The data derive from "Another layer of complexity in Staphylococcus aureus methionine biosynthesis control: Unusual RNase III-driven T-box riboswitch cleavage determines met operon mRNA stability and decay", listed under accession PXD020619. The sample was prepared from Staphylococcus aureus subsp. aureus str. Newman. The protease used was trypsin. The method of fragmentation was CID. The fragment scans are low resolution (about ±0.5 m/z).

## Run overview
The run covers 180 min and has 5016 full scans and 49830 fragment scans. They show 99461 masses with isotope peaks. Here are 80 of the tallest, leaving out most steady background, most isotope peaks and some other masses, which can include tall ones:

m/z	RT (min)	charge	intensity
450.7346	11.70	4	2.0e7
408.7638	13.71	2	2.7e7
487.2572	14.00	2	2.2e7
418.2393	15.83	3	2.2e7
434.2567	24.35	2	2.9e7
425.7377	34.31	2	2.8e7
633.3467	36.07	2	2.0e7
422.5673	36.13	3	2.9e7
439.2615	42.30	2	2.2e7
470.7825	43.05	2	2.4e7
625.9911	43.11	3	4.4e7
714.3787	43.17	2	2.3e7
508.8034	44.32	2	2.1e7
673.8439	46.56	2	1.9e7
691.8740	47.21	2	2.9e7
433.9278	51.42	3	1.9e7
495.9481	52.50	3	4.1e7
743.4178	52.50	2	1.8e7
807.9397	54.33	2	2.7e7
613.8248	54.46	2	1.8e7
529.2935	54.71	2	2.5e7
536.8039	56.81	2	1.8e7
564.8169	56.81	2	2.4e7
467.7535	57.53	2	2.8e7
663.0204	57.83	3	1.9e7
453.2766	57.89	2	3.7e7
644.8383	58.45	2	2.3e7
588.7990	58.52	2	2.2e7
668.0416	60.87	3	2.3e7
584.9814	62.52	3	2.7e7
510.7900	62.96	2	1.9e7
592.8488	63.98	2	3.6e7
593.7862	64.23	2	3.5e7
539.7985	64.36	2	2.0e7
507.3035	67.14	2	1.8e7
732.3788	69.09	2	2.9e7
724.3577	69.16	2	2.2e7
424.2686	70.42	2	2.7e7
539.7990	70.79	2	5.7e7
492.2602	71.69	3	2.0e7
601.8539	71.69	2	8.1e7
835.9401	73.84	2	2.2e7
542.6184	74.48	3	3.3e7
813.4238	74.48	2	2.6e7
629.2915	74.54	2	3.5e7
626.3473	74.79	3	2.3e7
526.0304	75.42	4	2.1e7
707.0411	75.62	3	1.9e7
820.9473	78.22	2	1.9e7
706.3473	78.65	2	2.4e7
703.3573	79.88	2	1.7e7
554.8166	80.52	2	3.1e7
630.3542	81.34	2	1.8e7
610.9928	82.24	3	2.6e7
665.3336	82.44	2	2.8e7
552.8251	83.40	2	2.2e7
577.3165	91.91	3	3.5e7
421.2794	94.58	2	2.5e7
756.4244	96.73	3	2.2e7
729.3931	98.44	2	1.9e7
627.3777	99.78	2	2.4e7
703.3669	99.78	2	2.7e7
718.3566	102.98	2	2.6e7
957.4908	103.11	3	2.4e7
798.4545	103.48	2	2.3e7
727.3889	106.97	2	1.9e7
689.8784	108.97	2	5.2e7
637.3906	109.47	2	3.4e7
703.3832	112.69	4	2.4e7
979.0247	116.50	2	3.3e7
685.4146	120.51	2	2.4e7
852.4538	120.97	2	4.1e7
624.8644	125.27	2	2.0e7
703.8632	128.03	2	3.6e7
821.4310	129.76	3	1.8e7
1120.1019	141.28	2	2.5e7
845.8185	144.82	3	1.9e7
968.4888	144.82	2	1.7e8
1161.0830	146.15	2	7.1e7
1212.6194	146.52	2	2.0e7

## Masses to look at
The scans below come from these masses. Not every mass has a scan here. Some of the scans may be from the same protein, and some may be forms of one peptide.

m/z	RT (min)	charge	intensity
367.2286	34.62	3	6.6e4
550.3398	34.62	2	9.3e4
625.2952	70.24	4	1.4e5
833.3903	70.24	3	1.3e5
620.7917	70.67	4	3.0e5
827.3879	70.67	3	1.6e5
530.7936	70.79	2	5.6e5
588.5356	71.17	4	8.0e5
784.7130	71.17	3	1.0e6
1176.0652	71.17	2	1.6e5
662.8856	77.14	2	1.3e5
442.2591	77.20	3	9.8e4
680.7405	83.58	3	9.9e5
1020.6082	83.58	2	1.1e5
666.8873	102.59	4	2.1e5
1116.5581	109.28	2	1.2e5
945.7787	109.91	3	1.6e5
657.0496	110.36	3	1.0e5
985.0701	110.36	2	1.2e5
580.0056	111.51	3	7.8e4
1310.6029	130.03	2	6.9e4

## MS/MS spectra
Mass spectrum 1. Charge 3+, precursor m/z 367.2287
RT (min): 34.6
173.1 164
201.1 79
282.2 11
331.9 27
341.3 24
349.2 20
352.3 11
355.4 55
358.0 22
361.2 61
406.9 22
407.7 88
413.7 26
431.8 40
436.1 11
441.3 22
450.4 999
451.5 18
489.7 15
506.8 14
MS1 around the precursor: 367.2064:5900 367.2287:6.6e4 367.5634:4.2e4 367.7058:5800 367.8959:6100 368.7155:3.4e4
Proposed sequence: SISPVLKVEK
P(correct): 90%
Source protein: Probable tRNA sulfurtransferase (thiI, A6QHP9)
Fragment annotation:
m/z 173.1: a2
m/z 201.1: b2
m/z 406.9: y7++
m/z 441.3: y8-H2O++
m/z 450.4: y8++

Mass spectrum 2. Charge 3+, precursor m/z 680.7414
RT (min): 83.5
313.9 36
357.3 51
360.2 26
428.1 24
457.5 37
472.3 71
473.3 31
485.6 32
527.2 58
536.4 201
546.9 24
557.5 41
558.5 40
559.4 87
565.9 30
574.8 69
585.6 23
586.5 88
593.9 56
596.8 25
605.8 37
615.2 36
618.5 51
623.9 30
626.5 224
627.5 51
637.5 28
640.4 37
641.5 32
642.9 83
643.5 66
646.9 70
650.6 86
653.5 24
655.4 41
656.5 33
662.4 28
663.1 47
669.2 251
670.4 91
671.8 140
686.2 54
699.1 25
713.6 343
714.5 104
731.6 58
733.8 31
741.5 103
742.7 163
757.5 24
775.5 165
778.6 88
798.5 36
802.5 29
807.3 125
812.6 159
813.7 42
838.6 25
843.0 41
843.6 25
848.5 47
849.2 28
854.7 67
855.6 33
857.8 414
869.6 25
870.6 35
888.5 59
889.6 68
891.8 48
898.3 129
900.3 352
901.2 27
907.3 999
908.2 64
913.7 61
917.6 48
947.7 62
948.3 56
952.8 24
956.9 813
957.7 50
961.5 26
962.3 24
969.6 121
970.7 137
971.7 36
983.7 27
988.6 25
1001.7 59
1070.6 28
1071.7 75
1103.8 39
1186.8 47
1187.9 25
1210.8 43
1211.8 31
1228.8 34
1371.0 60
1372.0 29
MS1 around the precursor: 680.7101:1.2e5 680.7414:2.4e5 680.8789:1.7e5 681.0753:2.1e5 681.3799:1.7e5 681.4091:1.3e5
Proposed sequence: KVVTELALDTGTVSPLLKR
P(correct): 99%
Source protein: HTH-type transcriptional regulator MgrA (mgrA, P0C1S0)
Fragment annotation:
m/z 557.5: b5
m/z 593.9: y11++
m/z 626.5: y5
m/z 627.5: y5 iso1
m/z 650.6: y12++
m/z 653.5: b6-NH3
m/z 713.6: y6
m/z 714.5: y6 iso1
m/z 741.5: b7
m/z 742.7: y14++
m/z 807.3: y15++
m/z 812.6: y7
m/z 813.7: y7 iso1
m/z 854.7: b8
m/z 855.6: b8 iso1
m/z 857.8: y16++
m/z 869.6: b17++
m/z 898.3: y17-H2O++
m/z 907.3: y17++
m/z 913.7: y8
m/z 956.9: y18++
m/z 969.6: b9
m/z 970.7: y9
m/z 971.7: y9 iso1
m/z 1070.6: b10
m/z 1071.7: y10
m/z 1186.8: y11
m/z 1187.9: y11 iso1
m/z 1210.8: b12-H2O
m/z 1211.8: b12-H2O iso1
m/z 1228.8: b12

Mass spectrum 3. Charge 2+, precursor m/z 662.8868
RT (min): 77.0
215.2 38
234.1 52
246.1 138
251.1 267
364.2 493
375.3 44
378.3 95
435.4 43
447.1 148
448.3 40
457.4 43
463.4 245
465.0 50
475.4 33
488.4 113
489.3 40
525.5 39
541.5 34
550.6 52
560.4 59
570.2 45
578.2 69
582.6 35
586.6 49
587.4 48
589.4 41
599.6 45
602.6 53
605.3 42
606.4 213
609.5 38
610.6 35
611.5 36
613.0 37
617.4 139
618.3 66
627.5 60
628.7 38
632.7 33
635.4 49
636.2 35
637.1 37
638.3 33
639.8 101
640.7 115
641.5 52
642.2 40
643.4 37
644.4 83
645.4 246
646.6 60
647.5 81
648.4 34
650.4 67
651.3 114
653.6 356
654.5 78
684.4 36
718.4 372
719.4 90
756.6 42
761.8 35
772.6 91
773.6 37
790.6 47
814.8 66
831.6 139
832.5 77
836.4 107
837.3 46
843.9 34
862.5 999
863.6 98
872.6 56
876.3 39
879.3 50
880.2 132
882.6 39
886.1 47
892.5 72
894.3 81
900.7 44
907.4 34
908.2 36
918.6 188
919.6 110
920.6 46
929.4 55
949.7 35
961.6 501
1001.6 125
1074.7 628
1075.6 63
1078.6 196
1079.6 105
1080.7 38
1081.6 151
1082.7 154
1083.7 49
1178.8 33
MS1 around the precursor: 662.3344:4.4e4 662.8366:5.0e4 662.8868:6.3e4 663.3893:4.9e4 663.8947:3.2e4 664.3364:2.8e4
Proposed sequence: LHIVPFTELQK
P(correct): 99%
Source protein: Probable tRNA sulfurtransferase (thiI, A6QHP9)
Fragment annotation:
m/z 251.1: b2
m/z 364.2: b3
m/z 435.4: a4
m/z 463.4: b4
m/z 560.4: b5
m/z 606.4: y10++
m/z 653.6: precursor-H2O++
m/z 862.5: y7
m/z 863.6: y7 iso1
m/z 961.6: y8
m/z 1074.7: y9
m/z 1075.6: y9 iso1
m/z 1178.8: b10

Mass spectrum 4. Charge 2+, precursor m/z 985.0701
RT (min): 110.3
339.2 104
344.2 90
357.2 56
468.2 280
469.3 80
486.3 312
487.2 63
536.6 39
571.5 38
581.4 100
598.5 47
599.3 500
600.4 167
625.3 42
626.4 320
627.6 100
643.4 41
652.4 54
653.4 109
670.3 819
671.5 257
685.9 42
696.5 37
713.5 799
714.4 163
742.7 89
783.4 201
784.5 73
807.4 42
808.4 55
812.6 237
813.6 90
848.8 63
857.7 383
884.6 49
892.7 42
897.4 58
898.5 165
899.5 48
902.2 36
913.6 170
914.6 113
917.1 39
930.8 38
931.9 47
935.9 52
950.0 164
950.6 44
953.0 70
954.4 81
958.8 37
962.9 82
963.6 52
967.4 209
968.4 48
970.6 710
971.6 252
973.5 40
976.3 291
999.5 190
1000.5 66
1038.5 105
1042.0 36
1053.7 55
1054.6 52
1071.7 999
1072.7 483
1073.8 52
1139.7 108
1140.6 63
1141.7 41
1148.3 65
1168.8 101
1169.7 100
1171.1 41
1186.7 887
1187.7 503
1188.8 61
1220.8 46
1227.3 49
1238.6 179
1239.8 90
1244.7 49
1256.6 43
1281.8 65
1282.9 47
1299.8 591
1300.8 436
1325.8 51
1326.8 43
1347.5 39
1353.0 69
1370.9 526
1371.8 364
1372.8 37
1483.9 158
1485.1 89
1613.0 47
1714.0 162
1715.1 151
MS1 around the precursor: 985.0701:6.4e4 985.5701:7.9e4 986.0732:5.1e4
Against scan 2, the neutral mass is about 71.08 Da lighter. Shared peaks include that scan's y6, y7, y8, y9, y10, y11, y14++ and y16++. Moved by the same mass: that scan's b5 to 486.3 (b4 here), b7 to 670.3 (b6 here), b8 to 783.4 (b7 here), b9 to 898.5 (b8 here), b10 to 999.5 (b9 here).
Proposed sequence: (cam)-VVTELALDTGTVSPLLKR
P(correct): 55%
Other candidates: something else (45%)
Source protein: HTH-type transcriptional regulator MgrA (mgrA, P0C1S0), if the peptide is right
Fragment annotation:
m/z 339.2: b3-H2O
m/z 357.2: b3
m/z 468.2: b4-H2O
m/z 486.3: b4
m/z 487.2: b4 iso1
m/z 571.5: a5
m/z 581.4: b5-H2O
m/z 599.3: b5
m/z 600.4: b5 iso1
m/z 626.4: y5
m/z 627.6: y5 iso1
m/z 652.4: b6-H2O
m/z 653.4: b6-NH3
m/z 670.3: b6
m/z 671.5: b6 iso1
m/z 685.9: y13++
m/z 696.5: y6-NH3
m/z 713.5: y6
m/z 714.4: y6 iso1
m/z 742.7: y14++
m/z 783.4: b7
m/z 784.5: b7 iso1
m/z 812.6: y7
m/z 813.6: y7 iso1
m/z 857.7: y16++
m/z 898.5: b8
m/z 899.5: b8 iso1
m/z 913.6: y8
m/z 914.6: y8 iso1
m/z 970.6: y9
m/z 971.6: y9 iso1
m/z 976.3: precursor-H2O++
m/z 999.5: b9
m/z 1000.5: b9 iso1
m/z 1038.5: b10-H2O
m/z 1053.7: y10-H2O
m/z 1071.7: y10
m/z 1072.7: y10 iso1
m/z 1168.8: y11-H2O
m/z 1186.7: y11
m/z 1187.7: y11 iso1
m/z 1238.6: b12-H2O
m/z 1239.8: b12-H2O iso1
m/z 1256.6: b12
m/z 1281.8: y12-H2O
m/z 1282.9: y12-H2O iso1
m/z 1299.8: y12
m/z 1300.8: y12 iso1
m/z 1325.8: b13-H2O
m/z 1326.8: b13-H2O iso1
m/z 1370.9: y13
m/z 1371.8: y13 iso1
m/z 1483.9: y14
m/z 1485.1: y14 iso1
m/z 1613.0: y15
m/z 1714.0: y16
m/z 1715.1: y16 iso1

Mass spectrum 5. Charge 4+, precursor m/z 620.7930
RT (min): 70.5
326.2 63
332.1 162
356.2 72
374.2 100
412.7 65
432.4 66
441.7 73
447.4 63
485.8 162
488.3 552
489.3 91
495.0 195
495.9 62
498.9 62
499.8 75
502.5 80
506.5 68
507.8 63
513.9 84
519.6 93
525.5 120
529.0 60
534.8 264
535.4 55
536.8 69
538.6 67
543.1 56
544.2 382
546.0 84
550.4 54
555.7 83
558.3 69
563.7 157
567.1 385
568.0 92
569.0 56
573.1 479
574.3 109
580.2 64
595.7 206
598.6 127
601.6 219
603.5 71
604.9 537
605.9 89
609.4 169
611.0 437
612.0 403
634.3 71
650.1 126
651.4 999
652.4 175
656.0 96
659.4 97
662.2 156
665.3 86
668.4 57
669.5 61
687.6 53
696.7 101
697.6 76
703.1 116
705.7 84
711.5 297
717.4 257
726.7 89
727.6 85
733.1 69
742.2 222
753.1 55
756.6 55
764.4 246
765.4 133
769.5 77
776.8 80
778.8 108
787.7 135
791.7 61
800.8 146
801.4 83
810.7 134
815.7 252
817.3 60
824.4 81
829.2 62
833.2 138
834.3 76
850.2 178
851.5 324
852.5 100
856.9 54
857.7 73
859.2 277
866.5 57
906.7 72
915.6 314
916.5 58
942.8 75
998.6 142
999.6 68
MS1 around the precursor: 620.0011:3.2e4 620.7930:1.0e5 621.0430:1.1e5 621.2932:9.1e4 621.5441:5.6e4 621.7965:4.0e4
Proposed sequence: M(ox)SD(-h2o)QHNLKEQLC(cam)FSLYNAQR
P(correct): 45%
Other candidates: M(ox)S(-h2o)DQHNLKEQLC(cam)FSLYNAQR (35%); something else (20%)
The fragments leave the site open.
Source protein: HTH-type transcriptional regulator MgrA (mgrA, P0C1S0)
Fragment annotation (top candidate):
m/z 332.1: b3
m/z 374.2: y3
m/z 488.3: y4
m/z 489.3: y4 iso1
m/z 544.2: b13+++
m/z 573.1: b14+++
m/z 611.0: b15+++
m/z 634.3: y5-NH3
m/z 651.4: y5
m/z 652.4: y5 iso1
m/z 764.4: y6
m/z 765.4: y6 iso1
m/z 815.7: b13++
m/z 824.4: b7
m/z 851.5: y7
m/z 852.5: y7 iso1
m/z 859.2: b14++
m/z 915.6: b15++
m/z 998.6: y8
m/z 999.6: y8 iso1

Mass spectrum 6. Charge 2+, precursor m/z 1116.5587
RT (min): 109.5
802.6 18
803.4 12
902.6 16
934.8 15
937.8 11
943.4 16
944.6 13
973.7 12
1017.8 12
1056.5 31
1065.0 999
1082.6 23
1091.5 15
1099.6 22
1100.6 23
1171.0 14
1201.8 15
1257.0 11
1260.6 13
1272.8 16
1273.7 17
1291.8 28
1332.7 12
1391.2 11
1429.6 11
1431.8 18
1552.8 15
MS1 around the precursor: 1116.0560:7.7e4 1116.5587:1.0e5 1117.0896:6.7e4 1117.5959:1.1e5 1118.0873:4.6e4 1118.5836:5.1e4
Proposed sequence: no confident match

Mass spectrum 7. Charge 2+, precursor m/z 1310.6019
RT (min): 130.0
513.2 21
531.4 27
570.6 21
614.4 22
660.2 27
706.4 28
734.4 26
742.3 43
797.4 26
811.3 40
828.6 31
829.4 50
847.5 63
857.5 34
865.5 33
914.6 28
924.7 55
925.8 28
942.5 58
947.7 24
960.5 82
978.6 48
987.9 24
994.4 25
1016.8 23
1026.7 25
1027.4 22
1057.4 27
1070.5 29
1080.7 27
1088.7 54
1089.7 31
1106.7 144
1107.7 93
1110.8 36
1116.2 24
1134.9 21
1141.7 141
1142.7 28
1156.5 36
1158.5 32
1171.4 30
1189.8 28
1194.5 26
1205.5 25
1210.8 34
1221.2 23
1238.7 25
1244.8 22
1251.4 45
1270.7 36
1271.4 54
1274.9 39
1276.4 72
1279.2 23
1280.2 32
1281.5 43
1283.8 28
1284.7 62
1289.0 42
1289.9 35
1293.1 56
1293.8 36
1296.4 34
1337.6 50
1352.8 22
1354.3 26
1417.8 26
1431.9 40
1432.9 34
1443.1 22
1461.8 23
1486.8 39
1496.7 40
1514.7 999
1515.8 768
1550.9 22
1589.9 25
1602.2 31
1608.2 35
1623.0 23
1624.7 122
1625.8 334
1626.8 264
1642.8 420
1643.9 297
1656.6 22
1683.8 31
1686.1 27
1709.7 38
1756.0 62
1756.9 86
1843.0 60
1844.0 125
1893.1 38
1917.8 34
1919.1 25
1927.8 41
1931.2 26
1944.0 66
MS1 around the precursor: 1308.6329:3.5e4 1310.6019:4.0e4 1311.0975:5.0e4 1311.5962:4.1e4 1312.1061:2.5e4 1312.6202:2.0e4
Proposed sequence: EIGTFETSIQPFEDC(cam)C(cam)TIFTPK
P(correct): 99%
Source protein: Probable tRNA sulfurtransferase (thiI, A6QHP9)
Fragment annotation:
m/z 847.5: b8-H2O
m/z 865.5: b8
m/z 960.5: b9-H2O
m/z 978.6: b9
m/z 1026.7: y8
m/z 1088.7: b10-H2O
m/z 1106.7: b10
m/z 1107.7: b10 iso1
m/z 1141.7: y9
m/z 1142.7: y9 iso1
m/z 1270.7: y10
m/z 1417.8: y11
m/z 1461.8: b13-H2O
m/z 1496.7: y12-H2O
m/z 1514.7: y12
m/z 1515.8: y12 iso1
m/z 1624.7: y13-H2O
m/z 1625.8: y13-NH3
m/z 1626.8: y13-NH3 iso1
m/z 1642.8: y13
m/z 1643.9: y13 iso1
m/z 1756.0: y14
m/z 1843.0: y15
m/z 1944.0: y16

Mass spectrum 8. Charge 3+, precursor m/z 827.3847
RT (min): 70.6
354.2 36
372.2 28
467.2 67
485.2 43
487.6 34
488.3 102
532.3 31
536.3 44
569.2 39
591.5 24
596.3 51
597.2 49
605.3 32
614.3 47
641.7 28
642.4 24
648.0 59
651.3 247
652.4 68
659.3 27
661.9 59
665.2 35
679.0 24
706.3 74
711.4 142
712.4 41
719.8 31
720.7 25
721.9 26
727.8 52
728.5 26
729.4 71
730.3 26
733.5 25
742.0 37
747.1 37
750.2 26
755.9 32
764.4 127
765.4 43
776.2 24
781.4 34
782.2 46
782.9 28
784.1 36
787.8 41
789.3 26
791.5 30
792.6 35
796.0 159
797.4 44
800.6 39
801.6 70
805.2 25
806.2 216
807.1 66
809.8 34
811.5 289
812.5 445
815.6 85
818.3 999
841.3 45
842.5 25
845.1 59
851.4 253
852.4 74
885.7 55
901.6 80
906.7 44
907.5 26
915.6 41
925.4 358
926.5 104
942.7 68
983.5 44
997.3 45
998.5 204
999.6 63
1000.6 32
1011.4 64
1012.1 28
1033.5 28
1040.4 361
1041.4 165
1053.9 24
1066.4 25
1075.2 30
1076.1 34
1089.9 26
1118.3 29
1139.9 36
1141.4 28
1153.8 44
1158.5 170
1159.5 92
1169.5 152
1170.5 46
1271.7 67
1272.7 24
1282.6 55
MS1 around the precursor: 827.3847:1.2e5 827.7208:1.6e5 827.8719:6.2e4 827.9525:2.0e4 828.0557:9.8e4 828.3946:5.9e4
Proposed sequence: M(ox)SD(-h2o)QHNLKEQLC(cam)FSLYNAQR
P(correct): 45%
Other candidates: M(ox)S(-h2o)DQHNLKEQLC(cam)FSLYNAQR (35%); something else (20%)
The fragments leave the site open.
Source protein: HTH-type transcriptional regulator MgrA (mgrA, P0C1S0)
Fragment annotation (top candidate):
m/z 488.3: y4
m/z 651.3: y5
m/z 652.4: y5 iso1
m/z 711.4: b6 or y17-H2O+++
m/z 764.4: y6
m/z 765.4: y6 iso1
m/z 815.6: b13++
m/z 851.4: y7
m/z 852.4: y7 iso1
m/z 998.5: y8
m/z 999.6: y8 iso1
m/z 1158.5: y9
m/z 1159.5: y9 iso1
m/z 1271.7: y10
m/z 1272.7: y10 iso1

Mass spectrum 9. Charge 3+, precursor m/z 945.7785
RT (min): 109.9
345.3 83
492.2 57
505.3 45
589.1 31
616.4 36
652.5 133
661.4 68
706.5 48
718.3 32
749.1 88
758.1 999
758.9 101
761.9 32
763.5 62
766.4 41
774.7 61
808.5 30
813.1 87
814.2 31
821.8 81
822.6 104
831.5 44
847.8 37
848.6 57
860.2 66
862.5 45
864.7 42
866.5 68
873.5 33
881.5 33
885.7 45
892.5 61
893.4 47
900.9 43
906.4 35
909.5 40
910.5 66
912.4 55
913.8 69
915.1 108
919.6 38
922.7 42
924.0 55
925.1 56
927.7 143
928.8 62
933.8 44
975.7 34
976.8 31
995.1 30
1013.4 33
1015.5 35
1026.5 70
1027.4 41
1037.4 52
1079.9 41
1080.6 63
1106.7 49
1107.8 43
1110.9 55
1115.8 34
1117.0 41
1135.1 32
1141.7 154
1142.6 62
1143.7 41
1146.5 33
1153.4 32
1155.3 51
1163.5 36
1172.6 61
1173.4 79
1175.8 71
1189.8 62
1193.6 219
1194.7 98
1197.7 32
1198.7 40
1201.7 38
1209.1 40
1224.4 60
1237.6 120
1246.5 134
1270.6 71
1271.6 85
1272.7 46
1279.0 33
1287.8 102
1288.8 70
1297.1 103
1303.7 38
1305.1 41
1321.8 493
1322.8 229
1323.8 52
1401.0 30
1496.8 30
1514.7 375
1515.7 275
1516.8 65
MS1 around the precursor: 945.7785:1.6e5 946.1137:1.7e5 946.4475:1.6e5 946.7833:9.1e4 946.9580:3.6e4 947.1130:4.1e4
Compared with scan 7, this peptide measures about 215.12 Da heavier. The peaks in common include scan 7's y8, y9, y10 and y12. Shifted by that mass: that scan's b8 to 1080.6 (b10 here), b9 to 1193.6 (b11 here), b10 to 1321.8 (b12 here).
Proposed sequence: SKEIGTFETSIQPFEDC(cam)C(cam)TIFTPK
P(correct): 99%
Source protein: Probable tRNA sulfurtransferase (thiI, A6QHP9)
Fragment annotation:
m/z 345.3: y3 or b3
m/z 616.4: b6
m/z 652.5: b12-H2O++
m/z 661.4: b12++
m/z 706.5: y6
m/z 749.1: y12-H2O++
m/z 758.1: y12++
m/z 763.5: b7
m/z 813.1: y13-H2O++
m/z 821.8: y13++
m/z 866.5: y7
m/z 892.5: b8
m/z 1026.5: y8
m/z 1027.4: y8 iso1
m/z 1080.6: b10
m/z 1141.7: y9
m/z 1142.6: y9 iso1
m/z 1189.8: y20++
m/z 1193.6: b11
m/z 1194.7: b11 iso1
m/z 1246.5: y21++ or b21++
m/z 1270.6: y10
m/z 1287.8: b22-H2O++
m/z 1297.1: b22++
m/z 1321.8: b12
m/z 1322.8: b12 iso1
m/z 1514.7: y12
m/z 1515.7: y12 iso1

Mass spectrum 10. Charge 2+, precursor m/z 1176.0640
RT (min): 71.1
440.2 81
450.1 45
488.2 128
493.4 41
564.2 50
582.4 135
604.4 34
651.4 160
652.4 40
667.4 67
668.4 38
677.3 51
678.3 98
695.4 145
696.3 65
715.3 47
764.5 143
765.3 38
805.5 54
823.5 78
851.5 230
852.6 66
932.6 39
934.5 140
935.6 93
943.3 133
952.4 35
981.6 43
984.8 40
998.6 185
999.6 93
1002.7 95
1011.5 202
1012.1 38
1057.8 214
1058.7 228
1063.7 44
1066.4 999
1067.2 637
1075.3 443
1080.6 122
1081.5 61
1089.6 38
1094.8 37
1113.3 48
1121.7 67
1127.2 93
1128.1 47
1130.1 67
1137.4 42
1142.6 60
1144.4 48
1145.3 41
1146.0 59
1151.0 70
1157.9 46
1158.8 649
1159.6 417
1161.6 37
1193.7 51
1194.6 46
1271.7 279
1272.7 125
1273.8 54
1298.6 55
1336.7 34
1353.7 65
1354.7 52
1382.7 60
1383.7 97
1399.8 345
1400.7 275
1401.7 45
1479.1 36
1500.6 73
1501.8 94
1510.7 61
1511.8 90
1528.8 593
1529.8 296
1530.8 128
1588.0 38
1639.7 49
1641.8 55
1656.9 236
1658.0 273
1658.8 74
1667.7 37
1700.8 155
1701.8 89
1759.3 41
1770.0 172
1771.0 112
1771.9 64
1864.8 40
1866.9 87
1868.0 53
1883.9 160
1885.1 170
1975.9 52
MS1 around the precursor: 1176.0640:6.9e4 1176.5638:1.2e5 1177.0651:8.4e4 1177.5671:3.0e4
Proposed sequence: SDQHNLKEQLC(cam)FSLYNAQR
P(correct): 99%
Source protein: HTH-type transcriptional regulator MgrA (mgrA, P0C1S0)
Fragment annotation:
m/z 440.2: a4
m/z 488.2: y4
m/z 564.2: b5-H2O
m/z 582.4: b5
m/z 651.4: y5
m/z 652.4: y5 iso1
m/z 667.4: a6
m/z 677.3: b6-H2O
m/z 678.3: b6-NH3
m/z 695.4: b6
m/z 696.3: b6 iso1
m/z 764.5: y6
m/z 765.3: y6 iso1
m/z 805.5: b7-H2O
m/z 823.5: b7
m/z 851.5: y7
m/z 852.6: y7 iso1
m/z 934.5: b8-H2O
m/z 935.6: b8-H2O iso1
m/z 952.4: b8
m/z 981.6: y8-NH3
m/z 998.6: y8
m/z 999.6: y8 iso1
m/z 1063.7: b9-NH3
m/z 1075.3: y17++
m/z 1080.6: b9
m/z 1081.5: b9 iso1
m/z 1158.8: y9
m/z 1159.6: y9 iso1
m/z 1193.7: b10
m/z 1194.6: b10 iso1
m/z 1271.7: y10
m/z 1272.7: y10 iso1
m/z 1336.7: b11-NH3
m/z 1353.7: b11
m/z 1354.7: b11 iso1
m/z 1382.7: y11-NH3
m/z 1399.8: y11
m/z 1400.7: y11 iso1
m/z 1500.6: b12
m/z 1510.7: y12-H2O
m/z 1511.8: y12-NH3
m/z 1528.8: y12
m/z 1529.8: y12 iso1
m/z 1656.9: y13
m/z 1658.0: y13 iso1
m/z 1700.8: b14
m/z 1701.8: b14 iso1
m/z 1770.0: y14
m/z 1771.0: y14 iso1
m/z 1866.9: y15-NH3
m/z 1868.0: y15-NH3 iso1
m/z 1883.9: y15
m/z 1885.1: y15 iso1

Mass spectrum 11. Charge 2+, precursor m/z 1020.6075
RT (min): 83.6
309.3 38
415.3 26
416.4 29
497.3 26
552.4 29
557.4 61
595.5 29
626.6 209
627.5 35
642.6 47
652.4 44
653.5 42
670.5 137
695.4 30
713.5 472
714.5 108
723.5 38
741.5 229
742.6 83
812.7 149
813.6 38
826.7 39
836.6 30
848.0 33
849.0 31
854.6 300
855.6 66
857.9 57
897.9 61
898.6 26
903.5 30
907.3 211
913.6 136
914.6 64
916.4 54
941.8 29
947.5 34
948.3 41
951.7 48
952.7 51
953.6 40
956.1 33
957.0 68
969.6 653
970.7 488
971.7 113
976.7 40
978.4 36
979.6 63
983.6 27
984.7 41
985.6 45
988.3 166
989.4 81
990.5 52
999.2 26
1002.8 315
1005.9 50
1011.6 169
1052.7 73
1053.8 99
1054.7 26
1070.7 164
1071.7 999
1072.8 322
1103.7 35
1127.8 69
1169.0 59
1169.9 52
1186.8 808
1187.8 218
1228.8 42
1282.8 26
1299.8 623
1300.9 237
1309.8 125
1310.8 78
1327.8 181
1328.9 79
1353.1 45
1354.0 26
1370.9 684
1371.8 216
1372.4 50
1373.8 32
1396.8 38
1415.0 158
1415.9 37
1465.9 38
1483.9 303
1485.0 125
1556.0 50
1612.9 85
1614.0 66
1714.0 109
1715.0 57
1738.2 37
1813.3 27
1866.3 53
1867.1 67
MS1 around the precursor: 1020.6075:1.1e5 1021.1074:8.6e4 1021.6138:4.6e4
Same neutral mass as scan 2, in a different charge state and at about the same time. Recurring here: that scan's y5, y6, y7, y8, y9, y10, y11 and y17++.
Proposed sequence: KVVTELALDTGTVSPLLKR
P(correct): 99%
Source protein: HTH-type transcriptional regulator MgrA (mgrA, P0C1S0)
Fragment annotation:
m/z 309.3: b3-H2O
m/z 416.4: y3
m/z 557.4: b5
m/z 626.6: y5
m/z 627.5: y5 iso1
m/z 642.6: a6
m/z 652.4: b6-H2O
m/z 670.5: b6
m/z 713.5: y6
m/z 714.5: y6 iso1
m/z 723.5: b7-H2O
m/z 741.5: b7
m/z 742.6: b7 iso1
m/z 812.7: y7
m/z 813.6: y7 iso1
m/z 836.6: b8-H2O
m/z 854.6: b8
m/z 855.6: b8 iso1
m/z 907.3: y17++
m/z 913.6: y8
m/z 914.6: y8 iso1
m/z 951.7: b9-H2O
m/z 969.6: b9
m/z 970.7: y9
m/z 971.7: y9 iso1
m/z 1011.6: precursor-H2O++
m/z 1052.7: b10-H2O
m/z 1053.8: y10-H2O or b10-NH3
m/z 1070.7: b10
m/z 1071.7: y10
m/z 1072.8: y10 iso1
m/z 1127.8: b11
m/z 1186.8: y11
m/z 1187.8: y11 iso1
m/z 1228.8: b12
m/z 1282.8: y12-NH3
m/z 1299.8: y12
m/z 1300.9: y12 iso1
m/z 1309.8: b13-H2O
m/z 1327.8: b13
m/z 1328.9: b13 iso1
m/z 1370.9: y13
m/z 1371.8: y13 iso1
m/z 1396.8: b14-H2O
m/z 1415.0: b14
m/z 1415.9: b14 iso1
m/z 1465.9: y14-H2O
m/z 1483.9: y14
m/z 1485.0: y14 iso1
m/z 1612.9: y15
m/z 1614.0: y15 iso1
m/z 1714.0: y16
m/z 1715.0: y16 iso1
m/z 1738.2: b17
m/z 1866.3: b18
m/z 1867.1: b18 iso1

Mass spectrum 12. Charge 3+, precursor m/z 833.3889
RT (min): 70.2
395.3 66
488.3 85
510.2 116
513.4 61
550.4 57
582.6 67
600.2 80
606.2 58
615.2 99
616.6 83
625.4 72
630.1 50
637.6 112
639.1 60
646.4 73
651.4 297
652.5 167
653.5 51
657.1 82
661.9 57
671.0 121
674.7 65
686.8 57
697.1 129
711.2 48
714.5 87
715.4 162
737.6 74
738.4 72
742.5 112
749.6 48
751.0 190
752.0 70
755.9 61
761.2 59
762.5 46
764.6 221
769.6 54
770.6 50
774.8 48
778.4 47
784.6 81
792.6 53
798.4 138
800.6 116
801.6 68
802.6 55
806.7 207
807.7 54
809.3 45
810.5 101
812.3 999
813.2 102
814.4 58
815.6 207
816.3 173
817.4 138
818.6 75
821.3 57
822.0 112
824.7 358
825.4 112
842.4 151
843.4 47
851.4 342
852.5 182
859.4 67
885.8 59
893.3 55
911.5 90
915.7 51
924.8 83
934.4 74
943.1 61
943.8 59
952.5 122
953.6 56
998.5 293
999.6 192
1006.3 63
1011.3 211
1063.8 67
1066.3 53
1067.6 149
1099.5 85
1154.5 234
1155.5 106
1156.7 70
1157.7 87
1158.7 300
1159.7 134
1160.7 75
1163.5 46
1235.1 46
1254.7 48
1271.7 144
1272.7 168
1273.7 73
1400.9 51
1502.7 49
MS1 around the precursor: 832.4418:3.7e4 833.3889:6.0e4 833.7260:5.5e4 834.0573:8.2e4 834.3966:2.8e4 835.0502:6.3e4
Relative to scan 10, this peptide measures about 147.03 Da heavier. Recurring here: scan 10's y4, y5, y6, y7, y8, y9 and y10. Moved by the same mass: that scan's b6 to 842.4 (b7 here), b8 to 1099.5 (b9 here).
Proposed sequence: M(ox)SDQHNLKEQLC(cam)FSLYNAQR
P(correct): 99%
Source protein: HTH-type transcriptional regulator MgrA (mgrA, P0C1S0)
Fragment annotation:
m/z 488.3: y4
m/z 615.2: b5
m/z 651.4: y5
m/z 652.5: y5 iso1
m/z 671.0: b11++
m/z 751.0: b12++
m/z 764.6: y6
m/z 784.6: y19+++
m/z 815.6: b13-H2O++
m/z 824.7: b13++
m/z 825.4: b7-NH3
m/z 842.4: b7
m/z 843.4: b7 iso1
m/z 851.4: y7
m/z 852.5: y7 iso1
m/z 924.8: b15++
m/z 952.5: b8-H2O
m/z 953.6: b8-H2O iso1
m/z 998.5: y8
m/z 999.6: y8 iso1
m/z 1011.3: y16++
m/z 1099.5: b9
m/z 1158.7: y9
m/z 1159.7: y9 iso1
m/z 1271.7: y10

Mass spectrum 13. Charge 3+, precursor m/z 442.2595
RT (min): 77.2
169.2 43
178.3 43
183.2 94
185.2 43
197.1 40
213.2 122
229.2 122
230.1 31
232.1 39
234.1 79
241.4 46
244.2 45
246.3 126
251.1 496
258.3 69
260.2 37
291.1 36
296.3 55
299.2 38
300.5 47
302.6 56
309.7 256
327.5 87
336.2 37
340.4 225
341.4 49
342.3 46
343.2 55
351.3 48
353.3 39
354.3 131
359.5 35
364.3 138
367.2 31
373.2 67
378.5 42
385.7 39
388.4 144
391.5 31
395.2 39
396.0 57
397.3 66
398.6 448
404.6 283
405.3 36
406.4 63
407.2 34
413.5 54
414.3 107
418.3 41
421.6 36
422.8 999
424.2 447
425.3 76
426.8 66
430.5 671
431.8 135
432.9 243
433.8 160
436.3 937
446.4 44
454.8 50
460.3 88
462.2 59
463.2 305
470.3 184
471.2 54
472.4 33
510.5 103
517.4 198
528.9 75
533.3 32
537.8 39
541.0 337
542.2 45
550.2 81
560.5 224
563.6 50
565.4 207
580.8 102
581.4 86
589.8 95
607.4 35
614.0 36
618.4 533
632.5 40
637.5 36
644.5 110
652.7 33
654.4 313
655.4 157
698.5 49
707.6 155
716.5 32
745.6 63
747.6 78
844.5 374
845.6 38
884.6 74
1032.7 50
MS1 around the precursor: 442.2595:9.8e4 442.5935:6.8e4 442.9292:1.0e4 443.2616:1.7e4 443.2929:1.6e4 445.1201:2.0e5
The same neutral mass as scan 3, in a different charge state and at about the same time. The peaks in common include scan 3's b2, b3, b4 and b5.
Proposed sequence: LHIVPFTELQK
P(correct): 99%
Source protein: Probable tRNA sulfurtransferase (thiI, A6QHP9)
Fragment annotation:
m/z 251.1: b2
m/z 309.7: y5++
m/z 354.3: b6++
m/z 364.3: b3
m/z 388.4: y3
m/z 404.6: y10+++ or b7++
m/z 422.8: y7-H2O++
m/z 431.8: y7++
m/z 436.3: precursor-H2O+++
m/z 460.3: b8-H2O++
m/z 463.2: b4
m/z 517.4: y4
m/z 560.5: b5
m/z 589.8: b10++
m/z 618.4: y5
m/z 707.6: b6
m/z 1032.7: b9-H2O

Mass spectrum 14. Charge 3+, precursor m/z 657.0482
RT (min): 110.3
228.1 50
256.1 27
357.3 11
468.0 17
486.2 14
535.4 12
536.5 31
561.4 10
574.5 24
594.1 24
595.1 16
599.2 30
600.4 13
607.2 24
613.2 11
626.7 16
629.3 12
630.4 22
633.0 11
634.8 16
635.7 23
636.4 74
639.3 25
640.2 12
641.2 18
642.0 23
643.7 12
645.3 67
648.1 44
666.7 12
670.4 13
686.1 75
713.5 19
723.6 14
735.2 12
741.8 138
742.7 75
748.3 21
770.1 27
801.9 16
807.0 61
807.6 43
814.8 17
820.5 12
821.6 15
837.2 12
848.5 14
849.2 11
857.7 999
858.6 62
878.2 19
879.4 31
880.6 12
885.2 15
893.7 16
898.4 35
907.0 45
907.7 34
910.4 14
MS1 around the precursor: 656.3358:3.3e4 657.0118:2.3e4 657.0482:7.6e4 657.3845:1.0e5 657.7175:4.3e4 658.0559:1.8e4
Relative to scan 2, the neutral mass is about 71.08 Da lighter. Shared peaks include scan 2's y11++, y15++, y16++ and y17++.
Proposed sequence: (cam)-VVTELALDTGTVSPLLKR
P(correct): 85%
Other candidates: something else (15%)
Source protein: HTH-type transcriptional regulator MgrA (mgrA, P0C1S0)
Fragment annotation:
m/z 228.1: a2
m/z 256.1: b2
m/z 536.5: y10++
m/z 594.1: y11++
m/z 599.2: b5
m/z 600.4: b5 iso1
m/z 686.1: y13++
m/z 807.0: y15++
m/z 857.7: y16++
m/z 907.0: y17++

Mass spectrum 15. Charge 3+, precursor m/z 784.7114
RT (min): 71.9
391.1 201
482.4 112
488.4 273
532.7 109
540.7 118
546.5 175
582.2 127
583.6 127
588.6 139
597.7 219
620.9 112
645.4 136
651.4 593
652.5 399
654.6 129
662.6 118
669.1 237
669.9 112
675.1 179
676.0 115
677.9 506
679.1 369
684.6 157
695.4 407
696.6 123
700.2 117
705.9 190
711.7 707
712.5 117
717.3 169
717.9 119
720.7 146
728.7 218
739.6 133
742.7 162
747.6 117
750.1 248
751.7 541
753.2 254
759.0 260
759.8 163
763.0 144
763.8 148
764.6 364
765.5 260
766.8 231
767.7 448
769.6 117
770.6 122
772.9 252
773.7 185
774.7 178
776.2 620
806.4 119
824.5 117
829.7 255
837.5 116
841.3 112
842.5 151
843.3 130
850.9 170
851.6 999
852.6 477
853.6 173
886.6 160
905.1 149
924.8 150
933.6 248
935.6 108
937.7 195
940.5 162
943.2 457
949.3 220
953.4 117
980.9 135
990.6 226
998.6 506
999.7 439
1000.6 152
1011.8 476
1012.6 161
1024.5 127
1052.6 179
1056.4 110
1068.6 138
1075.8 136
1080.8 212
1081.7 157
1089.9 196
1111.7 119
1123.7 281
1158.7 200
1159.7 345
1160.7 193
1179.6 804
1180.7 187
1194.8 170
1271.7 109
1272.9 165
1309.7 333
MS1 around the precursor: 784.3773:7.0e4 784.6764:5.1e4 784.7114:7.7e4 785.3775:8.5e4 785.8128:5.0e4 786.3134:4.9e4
Proposed sequence: SDQHN(deam)LKEQLC(cam)FSLYNAQR
P(correct): 30%
Other candidates: SDQHNLKEQ(deam)LC(cam)FSLYNAQR (25%); SDQHNLKEQLC(cam)FSLYNAQR isolated at M+1 (20%); something else (25%)
Source protein: HTH-type transcriptional regulator MgrA (mgrA, P0C1S0), if the peptide is right
Fragment annotation (top candidate):
m/z 488.4: y4
m/z 651.4: y5
m/z 677.9: b11++
m/z 751.7: b12++
m/z 764.6: y6
m/z 824.5: b7
m/z 851.6: y7 or b14++
m/z 935.6: b8-H2O
m/z 943.2: y15++
m/z 953.4: b8
m/z 998.6: y8
m/z 1011.8: y16++
m/z 1075.8: y17++
m/z 1089.9: b18++
m/z 1271.7: y10

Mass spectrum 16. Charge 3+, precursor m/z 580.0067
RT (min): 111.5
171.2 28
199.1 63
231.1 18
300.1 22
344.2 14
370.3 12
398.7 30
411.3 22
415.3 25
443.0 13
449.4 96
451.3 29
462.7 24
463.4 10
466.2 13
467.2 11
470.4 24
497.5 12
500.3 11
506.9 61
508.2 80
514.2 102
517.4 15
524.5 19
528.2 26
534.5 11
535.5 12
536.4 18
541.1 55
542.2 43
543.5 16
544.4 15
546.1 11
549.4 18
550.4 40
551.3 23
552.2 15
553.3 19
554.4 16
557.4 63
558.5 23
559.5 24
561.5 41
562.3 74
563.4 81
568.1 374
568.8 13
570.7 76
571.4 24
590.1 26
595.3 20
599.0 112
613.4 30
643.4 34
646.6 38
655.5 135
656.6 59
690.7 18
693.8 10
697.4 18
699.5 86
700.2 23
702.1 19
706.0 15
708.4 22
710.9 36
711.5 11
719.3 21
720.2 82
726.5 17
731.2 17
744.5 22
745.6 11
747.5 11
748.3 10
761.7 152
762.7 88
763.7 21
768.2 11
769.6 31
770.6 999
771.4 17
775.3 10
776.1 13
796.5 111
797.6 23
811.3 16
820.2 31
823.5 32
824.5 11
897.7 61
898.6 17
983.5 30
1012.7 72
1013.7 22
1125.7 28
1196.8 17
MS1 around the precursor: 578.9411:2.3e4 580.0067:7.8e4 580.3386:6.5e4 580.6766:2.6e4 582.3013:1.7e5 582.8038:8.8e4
Proposed sequence: VVTELALDTGT(-h2o)VSPLLK
P(correct): 80%
Other candidates: VVTELALDT(-h2o)GTVSPLLK (5%)
The fragments leave the site open.
Source protein: HTH-type transcriptional regulator MgrA (mgrA, P0C1S0)
Fragment annotation (top candidate):
m/z 171.2: a2
m/z 199.1: b2
m/z 411.3: b4-H2O
m/z 449.4: y9++
m/z 470.4: y4
m/z 506.9: y10++
m/z 557.4: y5
m/z 558.5: y5 iso1
m/z 563.4: y11++
m/z 595.3: b6-H2O
m/z 599.0: y12++
m/z 613.4: b6
m/z 655.5: y13++
m/z 708.4: b7-H2O
m/z 720.2: y14++
m/z 761.7: y15-H2O++
m/z 770.6: y15++
m/z 796.5: y8 or b16++
m/z 820.2: y16++
m/z 823.5: b8-H2O
m/z 824.5: b8-H2O iso1
m/z 897.7: y9
m/z 898.6: y9 iso1
m/z 1012.7: y10
m/z 1013.7: y10 iso1
m/z 1125.7: y11

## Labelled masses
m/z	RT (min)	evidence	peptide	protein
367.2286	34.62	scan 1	SISPVLKVEK	thiI
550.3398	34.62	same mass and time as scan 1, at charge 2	SISPVLKVEK	thiI
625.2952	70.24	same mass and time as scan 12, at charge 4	M(ox)SDQHNLKEQLC(cam)FSLYNAQR	mgrA
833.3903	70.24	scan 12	M(ox)SDQHNLKEQLC(cam)FSLYNAQR	mgrA
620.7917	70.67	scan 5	M(ox)SD(-h2o)QHNLKEQLC(cam)FSLYNAQR (site uncertain)	mgrA
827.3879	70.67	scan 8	M(ox)SD(-h2o)QHNLKEQLC(cam)FSLYNAQR (site uncertain)	mgrA
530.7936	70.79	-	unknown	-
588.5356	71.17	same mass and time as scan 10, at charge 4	SDQHNLKEQLC(cam)FSLYNAQR	mgrA
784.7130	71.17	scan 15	SDQHN(deam)LKEQLC(cam)FSLYNAQR (only a guess)	mgrA, if the peptide is right
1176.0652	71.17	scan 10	SDQHNLKEQLC(cam)FSLYNAQR	mgrA
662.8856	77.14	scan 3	LHIVPFTELQK	thiI
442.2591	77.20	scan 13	LHIVPFTELQK	thiI
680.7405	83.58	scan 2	KVVTELALDTGTVSPLLKR	mgrA
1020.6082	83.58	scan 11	KVVTELALDTGTVSPLLKR	mgrA
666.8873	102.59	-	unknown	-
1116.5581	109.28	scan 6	unknown	-
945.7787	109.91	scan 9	SKEIGTFETSIQPFEDC(cam)C(cam)TIFTPK	thiI
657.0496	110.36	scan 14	(cam)-VVTELALDTGTVSPLLKR	mgrA
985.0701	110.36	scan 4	(cam)-VVTELALDTGTVSPLLKR (uncertain)	mgrA, if the peptide is right
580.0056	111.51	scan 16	VVTELALDTGT(-h2o)VSPLLK (site uncertain)	mgrA
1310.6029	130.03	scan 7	EIGTFETSIQPFEDC(cam)C(cam)TIFTPK	thiI

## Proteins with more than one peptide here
- Scans 1, 3, 7, 9 and 13: 4 peptides of Probable tRNA sulfurtransferase (thiI, A6QHP9). These scans cover residues 75-84, 239-249 and 328-351 of its 407 residues.
- Scans 2, 5, 8, 10, 11, 12, 14 and 16: 5 peptides of HTH-type transcriptional regulator MgrA (mgrA, P0C1S0). These scans cover residues 1-20 and 57-75 of its 147 residues. Scans 4 and 15 may belong here too.